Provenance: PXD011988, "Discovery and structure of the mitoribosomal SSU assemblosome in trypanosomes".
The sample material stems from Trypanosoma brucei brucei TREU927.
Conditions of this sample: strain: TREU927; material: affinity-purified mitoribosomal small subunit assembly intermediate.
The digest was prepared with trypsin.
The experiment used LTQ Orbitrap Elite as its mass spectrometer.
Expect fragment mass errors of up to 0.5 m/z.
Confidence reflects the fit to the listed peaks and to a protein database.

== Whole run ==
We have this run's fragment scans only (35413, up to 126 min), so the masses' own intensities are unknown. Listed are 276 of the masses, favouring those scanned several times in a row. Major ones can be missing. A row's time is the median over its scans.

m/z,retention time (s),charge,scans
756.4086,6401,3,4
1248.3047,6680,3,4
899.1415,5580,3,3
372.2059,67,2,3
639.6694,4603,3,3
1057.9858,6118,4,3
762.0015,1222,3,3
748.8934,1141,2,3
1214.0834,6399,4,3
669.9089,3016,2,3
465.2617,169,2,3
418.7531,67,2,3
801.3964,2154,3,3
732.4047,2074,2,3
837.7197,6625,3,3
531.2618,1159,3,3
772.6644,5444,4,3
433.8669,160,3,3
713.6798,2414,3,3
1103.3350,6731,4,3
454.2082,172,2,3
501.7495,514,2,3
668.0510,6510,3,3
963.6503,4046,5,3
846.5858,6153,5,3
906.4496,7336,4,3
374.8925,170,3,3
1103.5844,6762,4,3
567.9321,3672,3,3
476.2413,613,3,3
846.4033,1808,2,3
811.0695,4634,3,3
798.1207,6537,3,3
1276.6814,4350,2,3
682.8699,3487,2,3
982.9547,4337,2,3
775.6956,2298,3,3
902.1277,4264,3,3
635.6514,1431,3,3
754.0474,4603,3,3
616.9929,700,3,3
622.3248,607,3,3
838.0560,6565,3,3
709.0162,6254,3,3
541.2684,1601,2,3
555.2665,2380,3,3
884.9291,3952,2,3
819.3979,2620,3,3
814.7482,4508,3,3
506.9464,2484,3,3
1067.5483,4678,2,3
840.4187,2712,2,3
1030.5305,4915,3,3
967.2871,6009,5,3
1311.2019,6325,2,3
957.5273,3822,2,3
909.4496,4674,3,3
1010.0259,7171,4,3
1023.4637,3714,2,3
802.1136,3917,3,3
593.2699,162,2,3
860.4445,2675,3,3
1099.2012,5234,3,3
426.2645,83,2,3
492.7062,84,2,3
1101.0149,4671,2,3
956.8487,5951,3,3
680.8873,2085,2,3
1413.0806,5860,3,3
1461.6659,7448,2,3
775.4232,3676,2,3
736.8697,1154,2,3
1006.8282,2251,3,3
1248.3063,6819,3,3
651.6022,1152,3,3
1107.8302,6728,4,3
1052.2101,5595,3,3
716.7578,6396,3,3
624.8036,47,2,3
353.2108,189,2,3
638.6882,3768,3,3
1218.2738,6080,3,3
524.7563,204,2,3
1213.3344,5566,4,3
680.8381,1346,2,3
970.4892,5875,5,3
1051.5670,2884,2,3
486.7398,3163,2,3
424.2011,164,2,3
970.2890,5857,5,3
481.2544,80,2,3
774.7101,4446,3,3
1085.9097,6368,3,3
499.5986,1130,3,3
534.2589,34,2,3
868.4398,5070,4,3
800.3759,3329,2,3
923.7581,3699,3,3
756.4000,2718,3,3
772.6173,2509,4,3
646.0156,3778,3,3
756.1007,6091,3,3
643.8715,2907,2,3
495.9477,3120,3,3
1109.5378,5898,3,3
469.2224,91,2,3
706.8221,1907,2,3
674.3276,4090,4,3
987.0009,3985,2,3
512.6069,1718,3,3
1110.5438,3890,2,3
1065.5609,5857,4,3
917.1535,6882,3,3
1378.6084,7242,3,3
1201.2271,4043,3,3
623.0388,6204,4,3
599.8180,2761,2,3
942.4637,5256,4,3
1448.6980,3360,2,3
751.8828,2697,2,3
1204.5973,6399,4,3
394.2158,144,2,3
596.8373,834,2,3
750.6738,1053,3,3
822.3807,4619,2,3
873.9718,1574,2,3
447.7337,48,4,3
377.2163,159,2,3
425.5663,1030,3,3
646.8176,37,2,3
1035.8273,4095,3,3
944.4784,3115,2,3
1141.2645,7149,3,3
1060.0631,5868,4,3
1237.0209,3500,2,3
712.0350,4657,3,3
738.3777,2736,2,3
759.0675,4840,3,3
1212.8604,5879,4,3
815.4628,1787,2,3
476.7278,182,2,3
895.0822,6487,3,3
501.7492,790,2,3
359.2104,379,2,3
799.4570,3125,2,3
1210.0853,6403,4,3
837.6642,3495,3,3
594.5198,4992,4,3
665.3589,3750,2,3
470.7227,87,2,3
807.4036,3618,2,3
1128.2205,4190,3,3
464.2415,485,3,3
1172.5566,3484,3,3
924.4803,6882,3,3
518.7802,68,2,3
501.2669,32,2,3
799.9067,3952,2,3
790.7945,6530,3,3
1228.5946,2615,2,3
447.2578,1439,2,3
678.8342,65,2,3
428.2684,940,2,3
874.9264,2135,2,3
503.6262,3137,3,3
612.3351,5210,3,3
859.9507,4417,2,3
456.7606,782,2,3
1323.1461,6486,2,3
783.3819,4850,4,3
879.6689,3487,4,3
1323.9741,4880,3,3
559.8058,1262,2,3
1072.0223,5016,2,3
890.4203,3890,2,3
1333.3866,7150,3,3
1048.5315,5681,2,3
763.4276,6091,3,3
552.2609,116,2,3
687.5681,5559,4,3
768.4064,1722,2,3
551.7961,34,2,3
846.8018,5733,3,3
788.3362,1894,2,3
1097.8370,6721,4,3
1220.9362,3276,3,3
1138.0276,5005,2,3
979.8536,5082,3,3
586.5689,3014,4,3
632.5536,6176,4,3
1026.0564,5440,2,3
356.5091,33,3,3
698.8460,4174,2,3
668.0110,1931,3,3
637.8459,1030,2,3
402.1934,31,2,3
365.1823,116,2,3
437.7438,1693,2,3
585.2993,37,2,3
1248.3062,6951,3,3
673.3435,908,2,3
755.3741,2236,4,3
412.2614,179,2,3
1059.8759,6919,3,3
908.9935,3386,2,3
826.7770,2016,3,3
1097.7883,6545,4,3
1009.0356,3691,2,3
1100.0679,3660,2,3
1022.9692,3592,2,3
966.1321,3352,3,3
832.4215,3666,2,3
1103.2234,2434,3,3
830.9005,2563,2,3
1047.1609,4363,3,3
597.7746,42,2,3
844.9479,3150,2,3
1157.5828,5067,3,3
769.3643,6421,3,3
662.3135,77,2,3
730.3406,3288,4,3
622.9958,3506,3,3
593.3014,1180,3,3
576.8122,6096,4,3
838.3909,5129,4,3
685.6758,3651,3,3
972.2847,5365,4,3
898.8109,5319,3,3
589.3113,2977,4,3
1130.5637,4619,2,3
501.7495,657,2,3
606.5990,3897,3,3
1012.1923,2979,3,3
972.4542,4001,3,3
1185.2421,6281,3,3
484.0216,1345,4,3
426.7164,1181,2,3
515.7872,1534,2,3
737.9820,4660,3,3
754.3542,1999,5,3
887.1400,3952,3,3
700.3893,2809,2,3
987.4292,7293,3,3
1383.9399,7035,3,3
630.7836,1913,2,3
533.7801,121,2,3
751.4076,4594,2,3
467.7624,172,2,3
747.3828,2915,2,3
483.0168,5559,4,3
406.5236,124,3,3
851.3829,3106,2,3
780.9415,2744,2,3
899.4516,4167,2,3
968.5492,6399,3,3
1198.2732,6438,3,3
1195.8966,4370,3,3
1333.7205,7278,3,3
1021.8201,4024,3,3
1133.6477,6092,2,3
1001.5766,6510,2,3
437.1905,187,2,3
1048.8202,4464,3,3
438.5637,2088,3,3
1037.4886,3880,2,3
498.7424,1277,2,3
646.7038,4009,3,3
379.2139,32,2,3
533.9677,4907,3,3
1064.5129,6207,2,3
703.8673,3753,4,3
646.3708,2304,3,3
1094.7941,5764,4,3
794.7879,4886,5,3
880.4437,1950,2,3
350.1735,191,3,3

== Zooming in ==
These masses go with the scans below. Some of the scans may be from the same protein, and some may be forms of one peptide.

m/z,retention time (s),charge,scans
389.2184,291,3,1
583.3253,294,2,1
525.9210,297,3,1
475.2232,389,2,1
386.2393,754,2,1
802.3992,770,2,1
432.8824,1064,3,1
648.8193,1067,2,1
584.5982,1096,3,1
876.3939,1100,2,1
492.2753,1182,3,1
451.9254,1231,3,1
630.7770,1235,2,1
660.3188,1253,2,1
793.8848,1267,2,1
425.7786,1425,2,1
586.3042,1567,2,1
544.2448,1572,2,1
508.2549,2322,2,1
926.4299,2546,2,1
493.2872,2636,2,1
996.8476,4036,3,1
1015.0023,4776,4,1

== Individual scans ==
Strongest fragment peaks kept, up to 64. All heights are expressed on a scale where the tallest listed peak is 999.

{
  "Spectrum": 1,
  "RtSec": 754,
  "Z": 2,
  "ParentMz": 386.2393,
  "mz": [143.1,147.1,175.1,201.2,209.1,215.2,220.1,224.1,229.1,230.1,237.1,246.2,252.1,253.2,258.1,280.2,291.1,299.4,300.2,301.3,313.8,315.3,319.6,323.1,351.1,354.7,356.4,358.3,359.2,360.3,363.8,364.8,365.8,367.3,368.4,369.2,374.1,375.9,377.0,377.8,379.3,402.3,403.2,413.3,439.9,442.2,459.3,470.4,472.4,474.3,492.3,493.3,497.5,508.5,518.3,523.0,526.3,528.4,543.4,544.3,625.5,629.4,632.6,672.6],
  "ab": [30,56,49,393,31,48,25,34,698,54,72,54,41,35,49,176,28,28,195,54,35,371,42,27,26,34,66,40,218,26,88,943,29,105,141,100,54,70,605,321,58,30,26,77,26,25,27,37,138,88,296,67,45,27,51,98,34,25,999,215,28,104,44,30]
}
Peptide candidates:
1) VEALLAR - 0.95
Explained peaks: y(1) 175.1; a(2) 201.2; b(2) 229.1; y(2) 246.2; b(3) 300.2; y(3) 359.2; y(3) isotope 360.3; prec-H2O++ 377.0; b(4) 413.3; y(4) 472.4; y(5) 543.4; y(5) isotope 544.3

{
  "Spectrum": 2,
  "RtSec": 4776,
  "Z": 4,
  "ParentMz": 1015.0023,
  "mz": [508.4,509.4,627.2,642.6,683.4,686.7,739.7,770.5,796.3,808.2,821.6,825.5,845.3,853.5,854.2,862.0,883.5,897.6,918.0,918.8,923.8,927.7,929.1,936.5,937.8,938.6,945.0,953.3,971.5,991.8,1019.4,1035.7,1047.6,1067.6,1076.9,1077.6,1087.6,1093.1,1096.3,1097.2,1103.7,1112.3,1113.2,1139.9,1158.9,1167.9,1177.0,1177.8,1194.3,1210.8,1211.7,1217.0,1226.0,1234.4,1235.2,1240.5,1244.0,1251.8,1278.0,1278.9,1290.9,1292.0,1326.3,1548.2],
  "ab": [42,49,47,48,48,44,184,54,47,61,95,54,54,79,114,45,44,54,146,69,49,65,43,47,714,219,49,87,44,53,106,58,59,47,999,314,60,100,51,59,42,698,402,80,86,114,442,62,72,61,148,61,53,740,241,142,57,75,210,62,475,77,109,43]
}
Peptide candidates:
1) LLLSSQKPPALEEALDEADYPTAFVDRYVYGDEWR - 0.90
Explained peaks: b(14)++ 739.7; b(7) 770.5; y(6) 825.5; b(16)++ 853.5; b(17)++ 918.0; y(15)++ 937.8; b(18)++ 953.3; y(16)++ 1019.4; b(10) 1035.7; y(17)++ 1076.9; y(8) 1087.6; y(18)++ 1112.3; y(19)-H2O++ or y(19)-NH3++ 1167.9; y(19)++ 1177.0; y(20)++ 1234.4; y(33)+++ or b(12) 1278.0; y(21)++ 1290.9; y(22)++ 1326.3

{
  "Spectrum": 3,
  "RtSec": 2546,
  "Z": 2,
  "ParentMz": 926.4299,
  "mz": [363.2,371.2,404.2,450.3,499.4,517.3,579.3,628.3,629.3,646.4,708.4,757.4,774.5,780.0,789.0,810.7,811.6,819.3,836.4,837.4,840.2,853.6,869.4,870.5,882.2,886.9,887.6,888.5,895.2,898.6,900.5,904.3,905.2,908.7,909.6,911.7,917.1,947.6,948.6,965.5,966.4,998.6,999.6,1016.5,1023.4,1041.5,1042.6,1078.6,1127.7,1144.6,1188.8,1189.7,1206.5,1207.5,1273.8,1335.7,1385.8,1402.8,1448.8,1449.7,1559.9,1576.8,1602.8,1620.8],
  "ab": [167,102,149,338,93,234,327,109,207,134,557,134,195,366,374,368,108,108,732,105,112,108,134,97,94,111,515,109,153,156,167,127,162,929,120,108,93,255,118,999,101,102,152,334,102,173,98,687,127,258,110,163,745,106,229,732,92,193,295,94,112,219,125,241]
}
Peptide candidates:
1) FQQLEQLEQEESMGR - 0.99
Explained peaks: y(3) 363.2; b(3) 404.2; y(4) 450.3; b(4)-H2O 499.4; b(4) 517.3; y(5) 579.3; b(5)-H2O 628.3; b(5)-NH3 629.3; b(5) 646.4; y(6) 708.4; b(6)-NH3 757.4; b(6) 774.5; y(13)++ 789.0; y(7) 836.4; y(7) isotope 837.4; b(7) 887.6; b(7) isotope 888.5; y(8) 965.5; y(8) isotope 966.4; b(8)-H2O 998.6; b(8)-NH3 999.6; b(8) 1016.5; y(9) 1078.6; b(9)-NH3 1127.7; b(9) 1144.6; y(10) 1206.5; y(10) isotope 1207.5; b(10) 1273.8; y(11) 1335.7; b(11) 1402.8; y(12) 1448.8; y(12) isotope 1449.7; y(13) 1576.8; b(13)-H2O 1602.8; b(13) 1620.8

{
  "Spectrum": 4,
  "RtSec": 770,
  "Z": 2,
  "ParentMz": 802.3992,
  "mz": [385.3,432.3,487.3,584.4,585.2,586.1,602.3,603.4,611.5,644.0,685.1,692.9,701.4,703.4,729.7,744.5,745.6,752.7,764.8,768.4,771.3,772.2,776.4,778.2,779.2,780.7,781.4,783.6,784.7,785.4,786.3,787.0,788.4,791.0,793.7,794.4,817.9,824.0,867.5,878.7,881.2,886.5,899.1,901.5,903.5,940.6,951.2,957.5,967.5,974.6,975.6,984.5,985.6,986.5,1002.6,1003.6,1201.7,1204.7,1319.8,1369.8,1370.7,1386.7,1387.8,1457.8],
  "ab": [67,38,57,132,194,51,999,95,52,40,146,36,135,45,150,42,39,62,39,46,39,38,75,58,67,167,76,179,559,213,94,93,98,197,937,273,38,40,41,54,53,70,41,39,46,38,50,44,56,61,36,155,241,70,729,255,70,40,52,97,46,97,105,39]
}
Peptide candidates:
1) QRDSDTLSVPTGEAK - 0.99
Explained peaks: b(5)-H2O or y(6)-H2O 584.4; b(5)-NH3 585.2; b(5)-NH3 isotope 586.1; b(5) or y(6) 602.3; b(13)-H2O++ or b(6)-H2O 685.1; y(7) 701.4; b(6) 703.4; y(14)-H2O++ or b(14)++ 729.7; y(8)-NH3 771.3; y(8) 788.4; prec-H2O++ 793.7; b(8)-NH3 886.5; y(9) 901.5; b(8) 903.5; b(9)-H2O or y(10)-H2O 984.5; b(9)-NH3 or y(10)-NH3 985.6; y(10) 1002.6; y(10) isotope 1003.6; y(12) 1204.7; y(13) 1319.8; b(13)-NH3 1369.8; b(13)-NH3 isotope 1370.7; b(13) 1386.7; b(13) isotope 1387.8

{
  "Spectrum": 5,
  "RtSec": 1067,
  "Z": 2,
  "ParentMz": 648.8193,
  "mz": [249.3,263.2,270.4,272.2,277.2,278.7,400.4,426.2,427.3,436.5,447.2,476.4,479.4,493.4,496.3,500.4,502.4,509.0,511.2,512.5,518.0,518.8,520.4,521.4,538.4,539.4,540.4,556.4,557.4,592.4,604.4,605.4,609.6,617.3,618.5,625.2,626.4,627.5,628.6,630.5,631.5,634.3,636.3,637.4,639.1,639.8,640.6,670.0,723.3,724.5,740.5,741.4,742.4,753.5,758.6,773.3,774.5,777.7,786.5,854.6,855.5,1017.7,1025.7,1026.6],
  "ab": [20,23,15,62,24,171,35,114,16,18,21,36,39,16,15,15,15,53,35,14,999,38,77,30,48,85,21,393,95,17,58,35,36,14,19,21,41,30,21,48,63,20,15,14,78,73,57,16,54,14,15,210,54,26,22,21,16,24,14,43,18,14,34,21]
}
Peptide candidates:
1) FDYLSDQRPR - 0.99
Explained peaks: b(2) 263.2; y(2) 272.2; b(3) 426.2; b(3) isotope 427.3; y(8)++ 518.0; y(4)-H2O 538.4; b(4) or y(4)-NH3 539.4; y(4) 556.4; y(4) isotope 557.4; b(5) 626.4; b(6)-H2O 723.3; b(6)-H2O isotope 724.5; b(6) or y(6)-NH3 741.4; y(6) 758.6; b(8) 1025.7; b(8) isotope 1026.6

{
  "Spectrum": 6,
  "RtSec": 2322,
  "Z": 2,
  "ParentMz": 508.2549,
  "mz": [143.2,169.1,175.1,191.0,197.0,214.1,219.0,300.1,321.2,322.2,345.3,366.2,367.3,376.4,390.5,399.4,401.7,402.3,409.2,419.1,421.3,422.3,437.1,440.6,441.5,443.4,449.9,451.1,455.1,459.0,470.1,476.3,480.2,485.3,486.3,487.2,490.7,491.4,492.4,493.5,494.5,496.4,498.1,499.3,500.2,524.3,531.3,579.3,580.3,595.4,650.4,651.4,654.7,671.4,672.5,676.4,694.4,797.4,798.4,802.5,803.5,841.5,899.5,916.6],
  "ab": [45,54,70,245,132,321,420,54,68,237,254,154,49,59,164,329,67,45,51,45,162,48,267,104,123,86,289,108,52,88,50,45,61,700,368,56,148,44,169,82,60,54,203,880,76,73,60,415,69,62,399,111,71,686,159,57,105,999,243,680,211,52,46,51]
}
Peptide candidates:
1) SMFASAVFR - 0.99
Explained peaks: y(1) 175.1; a(2) 191.0; b(2) 219.0; y(2) 322.2; b(3) 366.2; b(3) isotope 367.3; y(7)-H2O++ 390.5; y(7)++ 399.4; a(4) 409.2; b(4)-H2O 419.1; y(3) 421.3; y(3) isotope 422.3; b(4) 437.1; y(4) 492.4; prec-H2O++ 499.3; b(5) 524.3; y(5) 579.3; y(5) isotope 580.3; b(6) 595.4; y(6) 650.4; y(6) isotope 651.4; b(7)-H2O 676.4; b(7) 694.4; y(7) 797.4; y(7) isotope 798.4; b(8) 841.5

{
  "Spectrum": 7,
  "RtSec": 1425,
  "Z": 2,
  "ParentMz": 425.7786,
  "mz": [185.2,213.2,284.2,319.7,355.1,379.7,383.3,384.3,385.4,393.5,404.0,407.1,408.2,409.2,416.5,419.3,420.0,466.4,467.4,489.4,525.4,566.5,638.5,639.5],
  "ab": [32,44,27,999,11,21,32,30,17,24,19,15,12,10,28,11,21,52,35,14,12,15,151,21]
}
Peptide candidates:
1) VLPGVIPR - 0.50
Explained peaks: a(2) 185.2; b(2) 213.2; y(6)++ 319.7; b(5) 466.4; y(6) 638.5; y(6) isotope 639.5

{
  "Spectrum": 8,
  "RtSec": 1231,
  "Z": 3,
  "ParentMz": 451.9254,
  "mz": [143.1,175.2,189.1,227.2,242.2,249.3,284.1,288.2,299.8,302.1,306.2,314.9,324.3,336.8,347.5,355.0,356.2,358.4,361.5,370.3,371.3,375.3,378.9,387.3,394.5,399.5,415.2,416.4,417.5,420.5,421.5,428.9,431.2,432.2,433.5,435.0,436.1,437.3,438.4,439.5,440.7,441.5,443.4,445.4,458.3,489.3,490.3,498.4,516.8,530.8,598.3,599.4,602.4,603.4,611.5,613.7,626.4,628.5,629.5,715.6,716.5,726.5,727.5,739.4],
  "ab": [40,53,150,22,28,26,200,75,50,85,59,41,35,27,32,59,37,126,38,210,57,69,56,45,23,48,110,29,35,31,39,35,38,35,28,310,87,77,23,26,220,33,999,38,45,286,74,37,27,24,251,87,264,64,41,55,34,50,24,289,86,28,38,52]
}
Peptide candidates:
1) KRTELQYFLR - 0.98
Explained peaks: y(1) 175.2; y(2) 288.2; y(3) 435.0; y(3) isotope 436.1; y(4) 598.3; y(4) isotope 599.4; b(5) 628.5; b(5) isotope 629.5; y(5) 726.5

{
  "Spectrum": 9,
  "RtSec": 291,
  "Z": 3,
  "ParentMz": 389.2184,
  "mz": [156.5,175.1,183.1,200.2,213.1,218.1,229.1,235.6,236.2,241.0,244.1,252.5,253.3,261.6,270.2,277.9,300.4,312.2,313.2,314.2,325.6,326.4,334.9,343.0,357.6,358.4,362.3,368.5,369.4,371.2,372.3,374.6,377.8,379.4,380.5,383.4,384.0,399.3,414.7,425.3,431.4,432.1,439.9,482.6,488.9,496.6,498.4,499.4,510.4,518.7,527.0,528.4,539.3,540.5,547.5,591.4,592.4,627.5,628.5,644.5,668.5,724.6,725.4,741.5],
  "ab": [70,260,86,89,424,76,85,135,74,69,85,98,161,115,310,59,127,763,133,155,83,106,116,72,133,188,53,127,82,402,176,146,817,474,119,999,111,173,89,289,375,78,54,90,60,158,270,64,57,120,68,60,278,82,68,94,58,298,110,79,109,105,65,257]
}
Peptide candidates:
1) LREVENLHR - 0.99
Explained peaks: y(1) 175.1; b(3)++ 200.2; y(3)++ 213.1; b(2) or y(4)++ 270.2; y(2) 312.2; b(5)++ 314.2; y(5)++ 334.9; b(6)-H2O++ 362.3; b(6)++ or a(3) 371.2; prec-H2O+++ 383.4; b(3) 399.3; y(3) 425.3; y(7)-H2O++ 439.9; b(8)++ 496.6; b(4) 498.4; b(4) isotope 499.4; y(8)++ 527.0; y(4) 539.3; y(4) isotope 540.5; y(5) 668.5

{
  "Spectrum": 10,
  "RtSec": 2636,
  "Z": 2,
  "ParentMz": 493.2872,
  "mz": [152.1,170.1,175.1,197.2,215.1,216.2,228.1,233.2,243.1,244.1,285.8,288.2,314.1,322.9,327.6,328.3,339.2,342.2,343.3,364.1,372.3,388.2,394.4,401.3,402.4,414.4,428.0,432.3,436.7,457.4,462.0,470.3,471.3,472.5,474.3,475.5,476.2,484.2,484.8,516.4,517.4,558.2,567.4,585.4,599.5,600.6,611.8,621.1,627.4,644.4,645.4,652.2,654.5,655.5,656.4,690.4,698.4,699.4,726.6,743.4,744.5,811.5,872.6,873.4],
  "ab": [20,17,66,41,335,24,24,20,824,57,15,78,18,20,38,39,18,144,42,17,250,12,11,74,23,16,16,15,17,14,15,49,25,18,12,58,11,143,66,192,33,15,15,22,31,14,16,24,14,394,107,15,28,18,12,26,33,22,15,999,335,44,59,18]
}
Peptide candidates:
1) LEVQDLLR - 0.99
Explained peaks: y(1) 175.1; a(2) 215.1; b(2) 243.1; y(2) 288.2; b(3) 342.2; y(6)++ 372.3; y(3) 401.3; y(3) isotope 402.4; b(4) 470.3; prec-H2O++ 484.2; y(4) 516.4; y(4) isotope 517.4; b(5) 585.4; y(5) 644.4; y(5) isotope 645.4; b(6) 698.4; y(6) 743.4; y(6) isotope 744.5; b(7) 811.5; y(7) 872.6

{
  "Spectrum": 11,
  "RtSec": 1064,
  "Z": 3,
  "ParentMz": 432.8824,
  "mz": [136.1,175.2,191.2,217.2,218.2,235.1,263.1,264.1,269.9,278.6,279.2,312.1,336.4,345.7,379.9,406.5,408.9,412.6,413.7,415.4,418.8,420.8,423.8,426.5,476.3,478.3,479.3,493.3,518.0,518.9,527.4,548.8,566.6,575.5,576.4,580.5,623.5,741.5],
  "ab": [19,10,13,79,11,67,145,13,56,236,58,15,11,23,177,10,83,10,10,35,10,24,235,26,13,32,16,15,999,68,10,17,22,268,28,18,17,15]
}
Peptide candidates:
1) FDYLSDQRPR - 0.99
Explained peaks: b(2) 263.1; y(8)+++ 345.7; y(6)++ 379.9; y(8)++ 518.0; y(9)-H2O++ 566.6; y(9)++ 575.5

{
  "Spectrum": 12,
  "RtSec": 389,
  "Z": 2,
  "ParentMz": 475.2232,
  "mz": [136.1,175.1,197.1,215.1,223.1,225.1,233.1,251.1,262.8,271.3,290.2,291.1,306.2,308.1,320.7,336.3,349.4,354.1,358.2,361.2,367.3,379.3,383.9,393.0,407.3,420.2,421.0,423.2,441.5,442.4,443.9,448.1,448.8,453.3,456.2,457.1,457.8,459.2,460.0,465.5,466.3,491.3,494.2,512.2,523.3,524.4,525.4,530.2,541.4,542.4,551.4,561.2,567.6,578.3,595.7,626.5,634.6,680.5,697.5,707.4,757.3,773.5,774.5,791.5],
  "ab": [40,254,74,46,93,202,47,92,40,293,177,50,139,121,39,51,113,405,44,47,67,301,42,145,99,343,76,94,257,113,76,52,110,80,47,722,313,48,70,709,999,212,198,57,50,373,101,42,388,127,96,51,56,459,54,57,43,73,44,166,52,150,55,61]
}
Peptide candidates:
1) ELESANMR - 0.95
Explained peaks: y(1) 175.1; a(2) 215.1; b(2)-H2O 225.1; y(2) 306.2; y(6)++ or b(3)-H2O 354.1; y(3) 420.2; y(3) isotope 421.0; b(4) 459.2; prec-H2O++ 466.3; y(4) 491.3; b(5)-H2O 512.2; b(5) 530.2; y(5)-NH3 561.2; y(5) 578.3; y(6) 707.4; b(7)-H2O 757.3

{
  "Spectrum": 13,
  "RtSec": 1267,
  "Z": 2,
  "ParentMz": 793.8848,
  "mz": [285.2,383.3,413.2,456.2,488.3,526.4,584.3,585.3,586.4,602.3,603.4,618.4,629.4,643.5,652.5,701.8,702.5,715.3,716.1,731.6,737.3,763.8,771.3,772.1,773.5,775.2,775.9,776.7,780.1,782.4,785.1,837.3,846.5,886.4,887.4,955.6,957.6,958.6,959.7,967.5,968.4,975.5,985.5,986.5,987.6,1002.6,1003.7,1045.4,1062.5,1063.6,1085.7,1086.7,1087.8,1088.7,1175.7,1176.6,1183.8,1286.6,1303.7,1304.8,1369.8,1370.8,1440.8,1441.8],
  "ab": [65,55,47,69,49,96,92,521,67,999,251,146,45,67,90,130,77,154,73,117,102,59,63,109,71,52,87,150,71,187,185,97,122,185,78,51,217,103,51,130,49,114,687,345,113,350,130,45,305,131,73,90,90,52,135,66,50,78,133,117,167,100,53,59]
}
Against scan 4, this peptide measures about 17.03 Da lighter. Recurring here: scan 4's y(10). Shifted by that mass: that scan's b(8) to 886.4, b(13) to 1369.8.
Peptide candidates:
1) (pyro)-QRDSDTLSVPTGEAK - 0.99
Explained peaks: b(3) 383.3; y(5)-NH3 488.3; y(6)-H2O 584.3; b(5) 585.3; b(5) isotope 586.4; y(6) 602.3; y(6) isotope 603.4; b(7)-NH3 782.4; prec-H2O++ 785.1; b(8) 886.4; b(8) isotope 887.4; a(9) 957.6; b(9)-H2O 967.5; b(9)-H2O isotope 968.4; b(9) 985.5; b(9) isotope 986.5; y(10) 1002.6; y(10) isotope 1003.7; b(11) 1183.8; b(13) 1369.8; b(13) isotope 1370.8; b(14) 1440.8; b(14) isotope 1441.8

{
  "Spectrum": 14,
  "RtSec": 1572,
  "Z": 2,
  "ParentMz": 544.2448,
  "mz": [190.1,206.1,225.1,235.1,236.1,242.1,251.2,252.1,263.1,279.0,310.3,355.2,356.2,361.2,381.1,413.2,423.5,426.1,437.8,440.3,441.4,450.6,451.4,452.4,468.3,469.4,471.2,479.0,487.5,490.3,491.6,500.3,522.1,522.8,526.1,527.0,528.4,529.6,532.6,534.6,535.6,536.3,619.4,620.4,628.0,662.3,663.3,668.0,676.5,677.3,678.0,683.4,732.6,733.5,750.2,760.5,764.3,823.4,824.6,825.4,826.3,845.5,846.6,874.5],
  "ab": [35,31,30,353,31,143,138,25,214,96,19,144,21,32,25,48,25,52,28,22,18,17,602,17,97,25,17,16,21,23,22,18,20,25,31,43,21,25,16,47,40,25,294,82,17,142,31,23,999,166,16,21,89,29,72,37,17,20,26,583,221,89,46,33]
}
Peptide candidates:
1) YVYGDEWR - 0.95
Explained peaks: a(2) 235.1; b(2) 263.1; y(2) 361.2; b(3) 426.1; y(3) 490.3; y(5) 662.3; y(5) isotope 663.3; y(6) 825.4; y(6) isotope 826.3

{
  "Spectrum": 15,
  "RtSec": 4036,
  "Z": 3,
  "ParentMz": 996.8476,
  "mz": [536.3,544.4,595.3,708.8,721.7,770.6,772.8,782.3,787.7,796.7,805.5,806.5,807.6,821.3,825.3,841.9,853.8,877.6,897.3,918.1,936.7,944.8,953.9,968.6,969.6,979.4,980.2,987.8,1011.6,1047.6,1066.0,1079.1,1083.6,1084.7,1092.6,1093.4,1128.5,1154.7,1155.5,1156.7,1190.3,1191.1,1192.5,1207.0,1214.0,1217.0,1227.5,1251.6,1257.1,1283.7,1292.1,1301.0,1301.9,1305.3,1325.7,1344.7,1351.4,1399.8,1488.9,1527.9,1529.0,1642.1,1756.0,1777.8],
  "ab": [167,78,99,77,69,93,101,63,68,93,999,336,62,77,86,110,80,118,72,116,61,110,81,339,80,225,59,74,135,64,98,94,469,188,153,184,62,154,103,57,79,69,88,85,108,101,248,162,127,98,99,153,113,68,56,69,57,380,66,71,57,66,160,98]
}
Compared with scan 2, the neutral mass is about 1068.46 Da lighter. The peaks in common include that scan's b(7), b(16)++ and b(17)++.
Peptide candidates:
1) LLLSSQKPPALEEALDEADYPTAFVDR - 0.90
Explained peaks: y(4) 536.3; b(7) 770.6; y(7) 805.5; y(7) isotope 806.5; b(16)++ 853.8; b(17)++ 918.1; a(9) 936.7; b(18)-H2O++ 944.8; y(8) 968.6; y(8) isotope 969.6; y(9) 1083.6; y(9) isotope 1084.7; b(20)++ 1092.6; y(10) 1154.7; y(10) isotope 1155.5; b(23)++ 1227.5; y(11) 1283.7; b(24)++ 1301.0

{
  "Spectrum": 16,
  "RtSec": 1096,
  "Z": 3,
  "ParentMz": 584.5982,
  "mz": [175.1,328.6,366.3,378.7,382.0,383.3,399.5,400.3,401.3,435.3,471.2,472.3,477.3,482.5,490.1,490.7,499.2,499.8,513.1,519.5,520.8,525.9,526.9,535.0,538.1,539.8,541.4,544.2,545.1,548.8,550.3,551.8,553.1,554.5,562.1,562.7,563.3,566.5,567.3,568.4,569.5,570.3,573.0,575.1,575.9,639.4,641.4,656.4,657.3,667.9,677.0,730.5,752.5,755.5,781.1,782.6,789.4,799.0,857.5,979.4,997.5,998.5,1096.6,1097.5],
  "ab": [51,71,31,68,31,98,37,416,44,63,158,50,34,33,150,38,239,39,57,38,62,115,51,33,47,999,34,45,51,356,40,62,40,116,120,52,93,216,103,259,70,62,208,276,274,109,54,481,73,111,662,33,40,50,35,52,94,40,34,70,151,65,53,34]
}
Peptide candidates:
1) HYYAMDDTVANAPQR - 0.99
Explained peaks: y(1) 175.1; y(3)-NH3 383.3; y(3) 400.3; y(3) isotope 401.3; y(4) 471.2; y(4) isotope 472.3; b(8)-H2O++ 490.1; b(8)++ 499.2; b(9)-H2O++ 539.8; b(9)++ 548.8; y(5)-NH3 568.4; y(5)-NH3 isotope 569.5; y(6)-NH3 639.4; b(11)++ 641.4; y(6) 656.4; y(6) isotope 657.3; b(12)-H2O++ 667.9; b(12)++ 677.0; y(7) 755.5; b(14)++ 789.4; b(8) 997.5; b(8) isotope 998.5; b(9) 1096.6; b(9) isotope 1097.5

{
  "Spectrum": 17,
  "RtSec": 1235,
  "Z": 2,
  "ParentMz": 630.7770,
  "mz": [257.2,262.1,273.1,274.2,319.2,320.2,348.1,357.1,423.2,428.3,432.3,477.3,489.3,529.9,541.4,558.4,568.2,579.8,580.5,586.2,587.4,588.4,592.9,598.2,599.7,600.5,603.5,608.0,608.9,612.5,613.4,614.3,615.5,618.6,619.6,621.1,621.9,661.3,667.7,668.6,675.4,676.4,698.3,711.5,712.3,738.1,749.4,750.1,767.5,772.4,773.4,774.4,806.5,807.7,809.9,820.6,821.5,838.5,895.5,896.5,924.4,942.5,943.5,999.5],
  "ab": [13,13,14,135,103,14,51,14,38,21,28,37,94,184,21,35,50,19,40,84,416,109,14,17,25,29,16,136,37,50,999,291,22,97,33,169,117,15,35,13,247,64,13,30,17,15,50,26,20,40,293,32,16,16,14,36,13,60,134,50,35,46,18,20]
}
Peptide candidates:
1) DSYGYGEGIGSR - 0.99
Explained peaks: y(2) 262.1; y(3) 319.2; b(3)-H2O 348.1; b(4) 423.2; y(4) 432.3; y(5) 489.3; y(10)++ 529.9; a(5) 558.4; b(5)-H2O 568.2; b(5) 586.2; y(7) 675.4; y(7) isotope 676.4; b(7) 772.4; y(8) 838.5; y(9) 895.5; y(9) isotope 896.5; b(9)-H2O 924.4; b(9) 942.5; b(9) isotope 943.5; b(10) 999.5

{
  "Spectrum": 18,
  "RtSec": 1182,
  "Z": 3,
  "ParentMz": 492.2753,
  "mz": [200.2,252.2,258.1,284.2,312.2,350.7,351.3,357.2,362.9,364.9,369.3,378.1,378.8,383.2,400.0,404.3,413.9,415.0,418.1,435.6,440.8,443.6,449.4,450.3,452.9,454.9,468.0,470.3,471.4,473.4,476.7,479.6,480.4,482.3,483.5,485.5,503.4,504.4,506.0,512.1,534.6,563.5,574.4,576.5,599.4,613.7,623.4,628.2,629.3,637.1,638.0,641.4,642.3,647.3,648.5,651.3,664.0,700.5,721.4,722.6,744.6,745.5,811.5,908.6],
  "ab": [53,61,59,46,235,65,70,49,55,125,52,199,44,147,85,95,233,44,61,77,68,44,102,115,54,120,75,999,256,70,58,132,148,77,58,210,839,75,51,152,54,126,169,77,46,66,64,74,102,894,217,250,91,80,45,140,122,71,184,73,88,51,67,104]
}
Peptide candidates:
1) RSLIPPGLEEAHR - 0.99
Explained peaks: b(5)++ 284.2; y(2) 312.2; b(3) 357.2; y(6)++ 378.1; y(3) 383.2; y(8)++ 454.9; b(4) 470.3; b(4) isotope 471.4; b(9)++ 482.3; y(9)++ 503.4; y(5)-H2O 623.4; y(5) 641.4; y(5) isotope 642.3; b(7) 721.4; b(7) isotope 722.6; y(7) 811.5; y(8) 908.6

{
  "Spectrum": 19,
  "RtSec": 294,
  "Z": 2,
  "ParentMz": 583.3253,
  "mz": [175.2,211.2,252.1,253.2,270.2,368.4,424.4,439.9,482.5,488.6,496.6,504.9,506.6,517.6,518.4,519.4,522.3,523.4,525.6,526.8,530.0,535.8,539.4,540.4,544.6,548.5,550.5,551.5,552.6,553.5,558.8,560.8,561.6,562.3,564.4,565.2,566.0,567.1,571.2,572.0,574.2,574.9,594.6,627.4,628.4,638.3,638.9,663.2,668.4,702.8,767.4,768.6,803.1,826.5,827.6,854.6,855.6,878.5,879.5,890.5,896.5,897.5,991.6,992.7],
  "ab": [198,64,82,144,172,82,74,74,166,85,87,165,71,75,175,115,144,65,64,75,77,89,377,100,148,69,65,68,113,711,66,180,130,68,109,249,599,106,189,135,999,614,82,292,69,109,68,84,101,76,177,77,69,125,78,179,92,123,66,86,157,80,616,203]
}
Same neutral mass as scan 9, at another charge and at about the same time. The peaks in common include scan 9's y(1), y(4), y(5) and y(8)++.
Peptide candidates:
1) LREVENLHR - 0.99
Explained peaks: y(1) 175.2; b(2)-H2O 252.1; b(2)-NH3 253.2; b(2) 270.2; y(7)-H2O++ 439.9; y(4)-NH3 522.3; y(4)-NH3 isotope 523.4; y(8)++ 526.8; y(4) 539.4; y(4) isotope 540.4; prec-H2O++ 574.2; b(5) 627.4; b(5) isotope 628.4; y(5) 668.4; y(6) 767.4; y(6) isotope 768.6; a(7) 826.5; b(7) 854.6; b(7) isotope 855.6; y(7)-H2O 878.5; y(7) 896.5; y(7) isotope 897.5; b(8) 991.6; b(8) isotope 992.7

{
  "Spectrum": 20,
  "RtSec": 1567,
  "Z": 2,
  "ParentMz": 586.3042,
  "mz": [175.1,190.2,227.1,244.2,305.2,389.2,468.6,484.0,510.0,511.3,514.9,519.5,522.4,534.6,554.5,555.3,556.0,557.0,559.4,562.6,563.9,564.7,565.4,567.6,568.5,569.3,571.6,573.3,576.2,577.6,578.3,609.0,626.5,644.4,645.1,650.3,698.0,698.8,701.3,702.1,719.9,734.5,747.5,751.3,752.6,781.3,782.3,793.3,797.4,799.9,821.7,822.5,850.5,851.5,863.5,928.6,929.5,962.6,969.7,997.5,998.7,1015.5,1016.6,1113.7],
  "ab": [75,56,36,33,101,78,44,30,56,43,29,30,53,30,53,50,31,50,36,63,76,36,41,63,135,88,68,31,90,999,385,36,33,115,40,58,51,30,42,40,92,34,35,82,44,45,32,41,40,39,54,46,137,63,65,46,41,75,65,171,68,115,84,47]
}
Peptide candidates: unknown

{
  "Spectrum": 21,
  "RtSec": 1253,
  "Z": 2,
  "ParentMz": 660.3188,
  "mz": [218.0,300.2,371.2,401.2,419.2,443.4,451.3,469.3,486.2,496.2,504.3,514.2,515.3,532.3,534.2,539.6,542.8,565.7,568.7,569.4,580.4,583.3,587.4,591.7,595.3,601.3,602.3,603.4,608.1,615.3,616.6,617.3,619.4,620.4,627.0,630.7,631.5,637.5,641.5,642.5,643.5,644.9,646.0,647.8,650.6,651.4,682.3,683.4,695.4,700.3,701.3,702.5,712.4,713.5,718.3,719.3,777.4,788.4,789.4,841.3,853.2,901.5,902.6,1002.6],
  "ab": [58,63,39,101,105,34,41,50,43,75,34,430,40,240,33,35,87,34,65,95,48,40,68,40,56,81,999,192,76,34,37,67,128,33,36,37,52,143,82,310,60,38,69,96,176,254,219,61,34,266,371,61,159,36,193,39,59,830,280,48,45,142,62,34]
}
Relative to scan 4, the neutral mass is about 284.16 Da lighter. The peaks in common include scan 4's y(7), y(8), y(9) and y(10). Shifted by that mass: scan 4's b(6) to 419.2 (b(4) here), b(8) to 619.4 (b(6) here).
Peptide candidates:
1) DSDTLSVPTGEAK - 0.99
Explained peaks: y(2) 218.0; b(3)-H2O 300.2; b(4)-H2O 401.2; b(4) 419.2; y(9)++ 451.3; a(5) 504.3; b(5)-H2O 514.2; b(5)-H2O isotope 515.3; b(5) 532.3; b(6)-H2O 601.3; y(6) 602.3; y(6) isotope 603.4; b(6) 619.4; b(6) isotope 620.4; prec-H2O++ 651.4; b(7)-H2O 700.3; y(7) 701.3; y(7) isotope 702.5; b(7) 718.3; b(7) isotope 719.3; y(8) 788.4; y(8) isotope 789.4; y(9) 901.5; y(9) isotope 902.6; y(10) 1002.6

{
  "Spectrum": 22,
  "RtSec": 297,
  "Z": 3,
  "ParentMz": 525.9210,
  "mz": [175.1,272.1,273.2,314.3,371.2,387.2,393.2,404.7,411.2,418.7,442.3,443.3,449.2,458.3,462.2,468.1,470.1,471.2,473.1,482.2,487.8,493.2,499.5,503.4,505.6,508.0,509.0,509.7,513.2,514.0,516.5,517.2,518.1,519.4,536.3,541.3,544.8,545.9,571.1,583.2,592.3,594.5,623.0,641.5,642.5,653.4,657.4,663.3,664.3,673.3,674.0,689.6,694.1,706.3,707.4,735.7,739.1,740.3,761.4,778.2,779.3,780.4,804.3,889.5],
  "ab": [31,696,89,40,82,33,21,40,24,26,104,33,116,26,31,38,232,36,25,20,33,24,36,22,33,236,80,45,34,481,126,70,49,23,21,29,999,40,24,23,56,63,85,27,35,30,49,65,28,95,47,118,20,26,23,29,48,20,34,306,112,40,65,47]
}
Peptide candidates:
1) HNPETLSRDVLTR + a calcium ion in place of two protons (+37.947 Da) (site open) - 0.90
Explained peaks: y(3)-H2O 371.2; y(8)++ 499.5; b(9)++ 544.8

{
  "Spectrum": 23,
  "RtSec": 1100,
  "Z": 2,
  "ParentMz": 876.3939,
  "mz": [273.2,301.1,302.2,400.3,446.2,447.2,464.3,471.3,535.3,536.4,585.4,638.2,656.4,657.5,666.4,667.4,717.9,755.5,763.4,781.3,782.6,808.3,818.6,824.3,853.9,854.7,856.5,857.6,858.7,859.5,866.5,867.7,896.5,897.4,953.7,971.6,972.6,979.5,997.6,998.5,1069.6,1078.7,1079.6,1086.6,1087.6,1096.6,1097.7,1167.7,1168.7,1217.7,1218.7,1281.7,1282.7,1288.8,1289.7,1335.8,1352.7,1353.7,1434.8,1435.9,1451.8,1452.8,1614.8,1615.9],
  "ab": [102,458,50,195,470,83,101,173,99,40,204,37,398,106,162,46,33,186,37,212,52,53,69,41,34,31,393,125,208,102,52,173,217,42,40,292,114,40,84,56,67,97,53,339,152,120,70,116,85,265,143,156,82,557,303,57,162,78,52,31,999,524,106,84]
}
The same neutral mass as scan 16, in a different charge state and at about the same time. Recurring here: that scan's b(8), b(9), y(3), y(4), y(6) and y(7).
Peptide candidates:
1) HYYAMDDTVANAPQR - 0.99
Explained peaks: a(2) 273.2; b(2) 301.1; y(3) 400.3; b(3)-H2O 446.2; b(3)-H2O isotope 447.2; b(3) 464.3; y(4) 471.3; b(4) 535.3; b(4) isotope 536.4; y(5) 585.4; a(5) 638.2; y(6) 656.4; y(6) isotope 657.5; b(5) 666.4; b(5) isotope 667.4; y(7) 755.5; b(6)-H2O 763.4; b(6) 781.3; y(8) 856.5; y(8) isotope 857.6; prec-H2O++ 867.7; b(7) 896.5; b(7) isotope 897.4; y(9)-H2O 953.7; y(9) 971.6; y(9) isotope 972.6; b(8)-H2O 979.5; b(8) 997.6; b(8) isotope 998.5; y(10)-NH3 1069.6; y(10) 1086.6; y(10) isotope 1087.6; b(9) 1096.6; b(9) isotope 1097.7; b(10) 1167.7; b(10) isotope 1168.7; y(11) 1217.7; y(11) isotope 1218.7; b(11) 1281.7; b(11) isotope 1282.7; y(12) 1288.8; y(12) isotope 1289.7; b(12) 1352.7; b(12) isotope 1353.7; y(13)-NH3 1434.8; y(13)-NH3 isotope 1435.9; y(13) 1451.8; y(13) isotope 1452.8; y(14) 1614.8; y(14) isotope 1615.9

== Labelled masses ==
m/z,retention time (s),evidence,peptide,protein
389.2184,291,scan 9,LREVENLHR,Flagellar attachment zone protein 1 conserved domain-containing protein (Q4GYE7)
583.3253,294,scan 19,LREVENLHR,Flagellar attachment zone protein 1 conserved domain-containing protein (Q4GYE7)
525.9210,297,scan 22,HNPETLSRDVLTR + a calcium ion in place of two protons (+37.947 Da) (site open),Flagellar attachment zone protein 1 conserved domain-containing protein (Q4GYE7)
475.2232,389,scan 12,ELESANMR,Flagellar attachment zone protein 1 conserved domain-containing protein (Q4GYE7)
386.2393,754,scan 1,VEALLAR,Flagellar attachment zone protein 1 conserved domain-containing protein (Q4GYE7)
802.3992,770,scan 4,QRDSDTLSVPTGEAK,Flagellar attachment zone protein 1 conserved domain-containing protein (Q4GYE7)
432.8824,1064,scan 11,FDYLSDQRPR,Flagellar attachment zone protein 1 conserved domain-containing protein (Q4GYE7)
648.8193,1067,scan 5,FDYLSDQRPR,Flagellar attachment zone protein 1 conserved domain-containing protein (Q4GYE7)
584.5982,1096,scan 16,HYYAMDDTVANAPQR,Flagellar attachment zone protein 1 conserved domain-containing protein (Q4GYE7)
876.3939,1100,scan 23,HYYAMDDTVANAPQR,Flagellar attachment zone protein 1 conserved domain-containing protein (Q4GYE7)
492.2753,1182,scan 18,RSLIPPGLEEAHR,Flagellar attachment zone protein 1 conserved domain-containing protein (Q4GYE7)
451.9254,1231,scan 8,KRTELQYFLR,Flagellar attachment zone protein 1 conserved domain-containing protein (Q4GYE7)
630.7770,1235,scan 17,DSYGYGEGIGSR,Flagellar attachment zone protein 1 conserved domain-containing protein (Q4GYE7)
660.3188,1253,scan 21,DSDTLSVPTGEAK,Flagellar attachment zone protein 1 conserved domain-containing protein (Q4GYE7)
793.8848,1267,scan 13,(pyro)-QRDSDTLSVPTGEAK,Flagellar attachment zone protein 1 conserved domain-containing protein (Q4GYE7)
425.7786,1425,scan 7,VLPGVIPR (uncertain),"Flagellar attachment zone protein 1 conserved domain-containing protein (Q4GYE7), if the peptide is right"
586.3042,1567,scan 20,no label,-
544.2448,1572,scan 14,YVYGDEWR,Flagellar attachment zone protein 1 conserved domain-containing protein (Q4GYE7)
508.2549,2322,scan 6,SMFASAVFR,Flagellar attachment zone protein 1 conserved domain-containing protein (Q4GYE7)
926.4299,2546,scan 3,FQQLEQLEQEESMGR,Flagellar attachment zone protein 1 conserved domain-containing protein (Q4GYE7)
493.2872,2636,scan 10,LEVQDLLR,Flagellar attachment zone protein 1 conserved domain-containing protein (Q4GYE7)
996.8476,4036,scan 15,LLLSSQKPPALEEALDEADYPTAFVDR,Flagellar attachment zone protein 1 conserved domain-containing protein (Q4GYE7)
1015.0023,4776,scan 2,LLLSSQKPPALEEALDEADYPTAFVDRYVYGDEWR,Flagellar attachment zone protein 1 conserved domain-containing protein (Q4GYE7)

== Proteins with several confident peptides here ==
- Scans 1, 2, 3, 4, 5, 6, 8, 9, 10, 11, 12, 13, 14, 15, 16, 17, 18, 19, 21, 22 and 23: 17 peptides of Flagellar attachment zone protein 1 conserved domain-containing protein (TB927.1.4310, Q4GYE7). These scans cover residues 153-159, 720-729, 793-805, 813-821, 856-863, 885-906, 914-963, 1012-1024, 1042-1056, 1127-1134, 1147-1161 and 1174-1182 of its 1638 residues. Scan 7 may belong here too.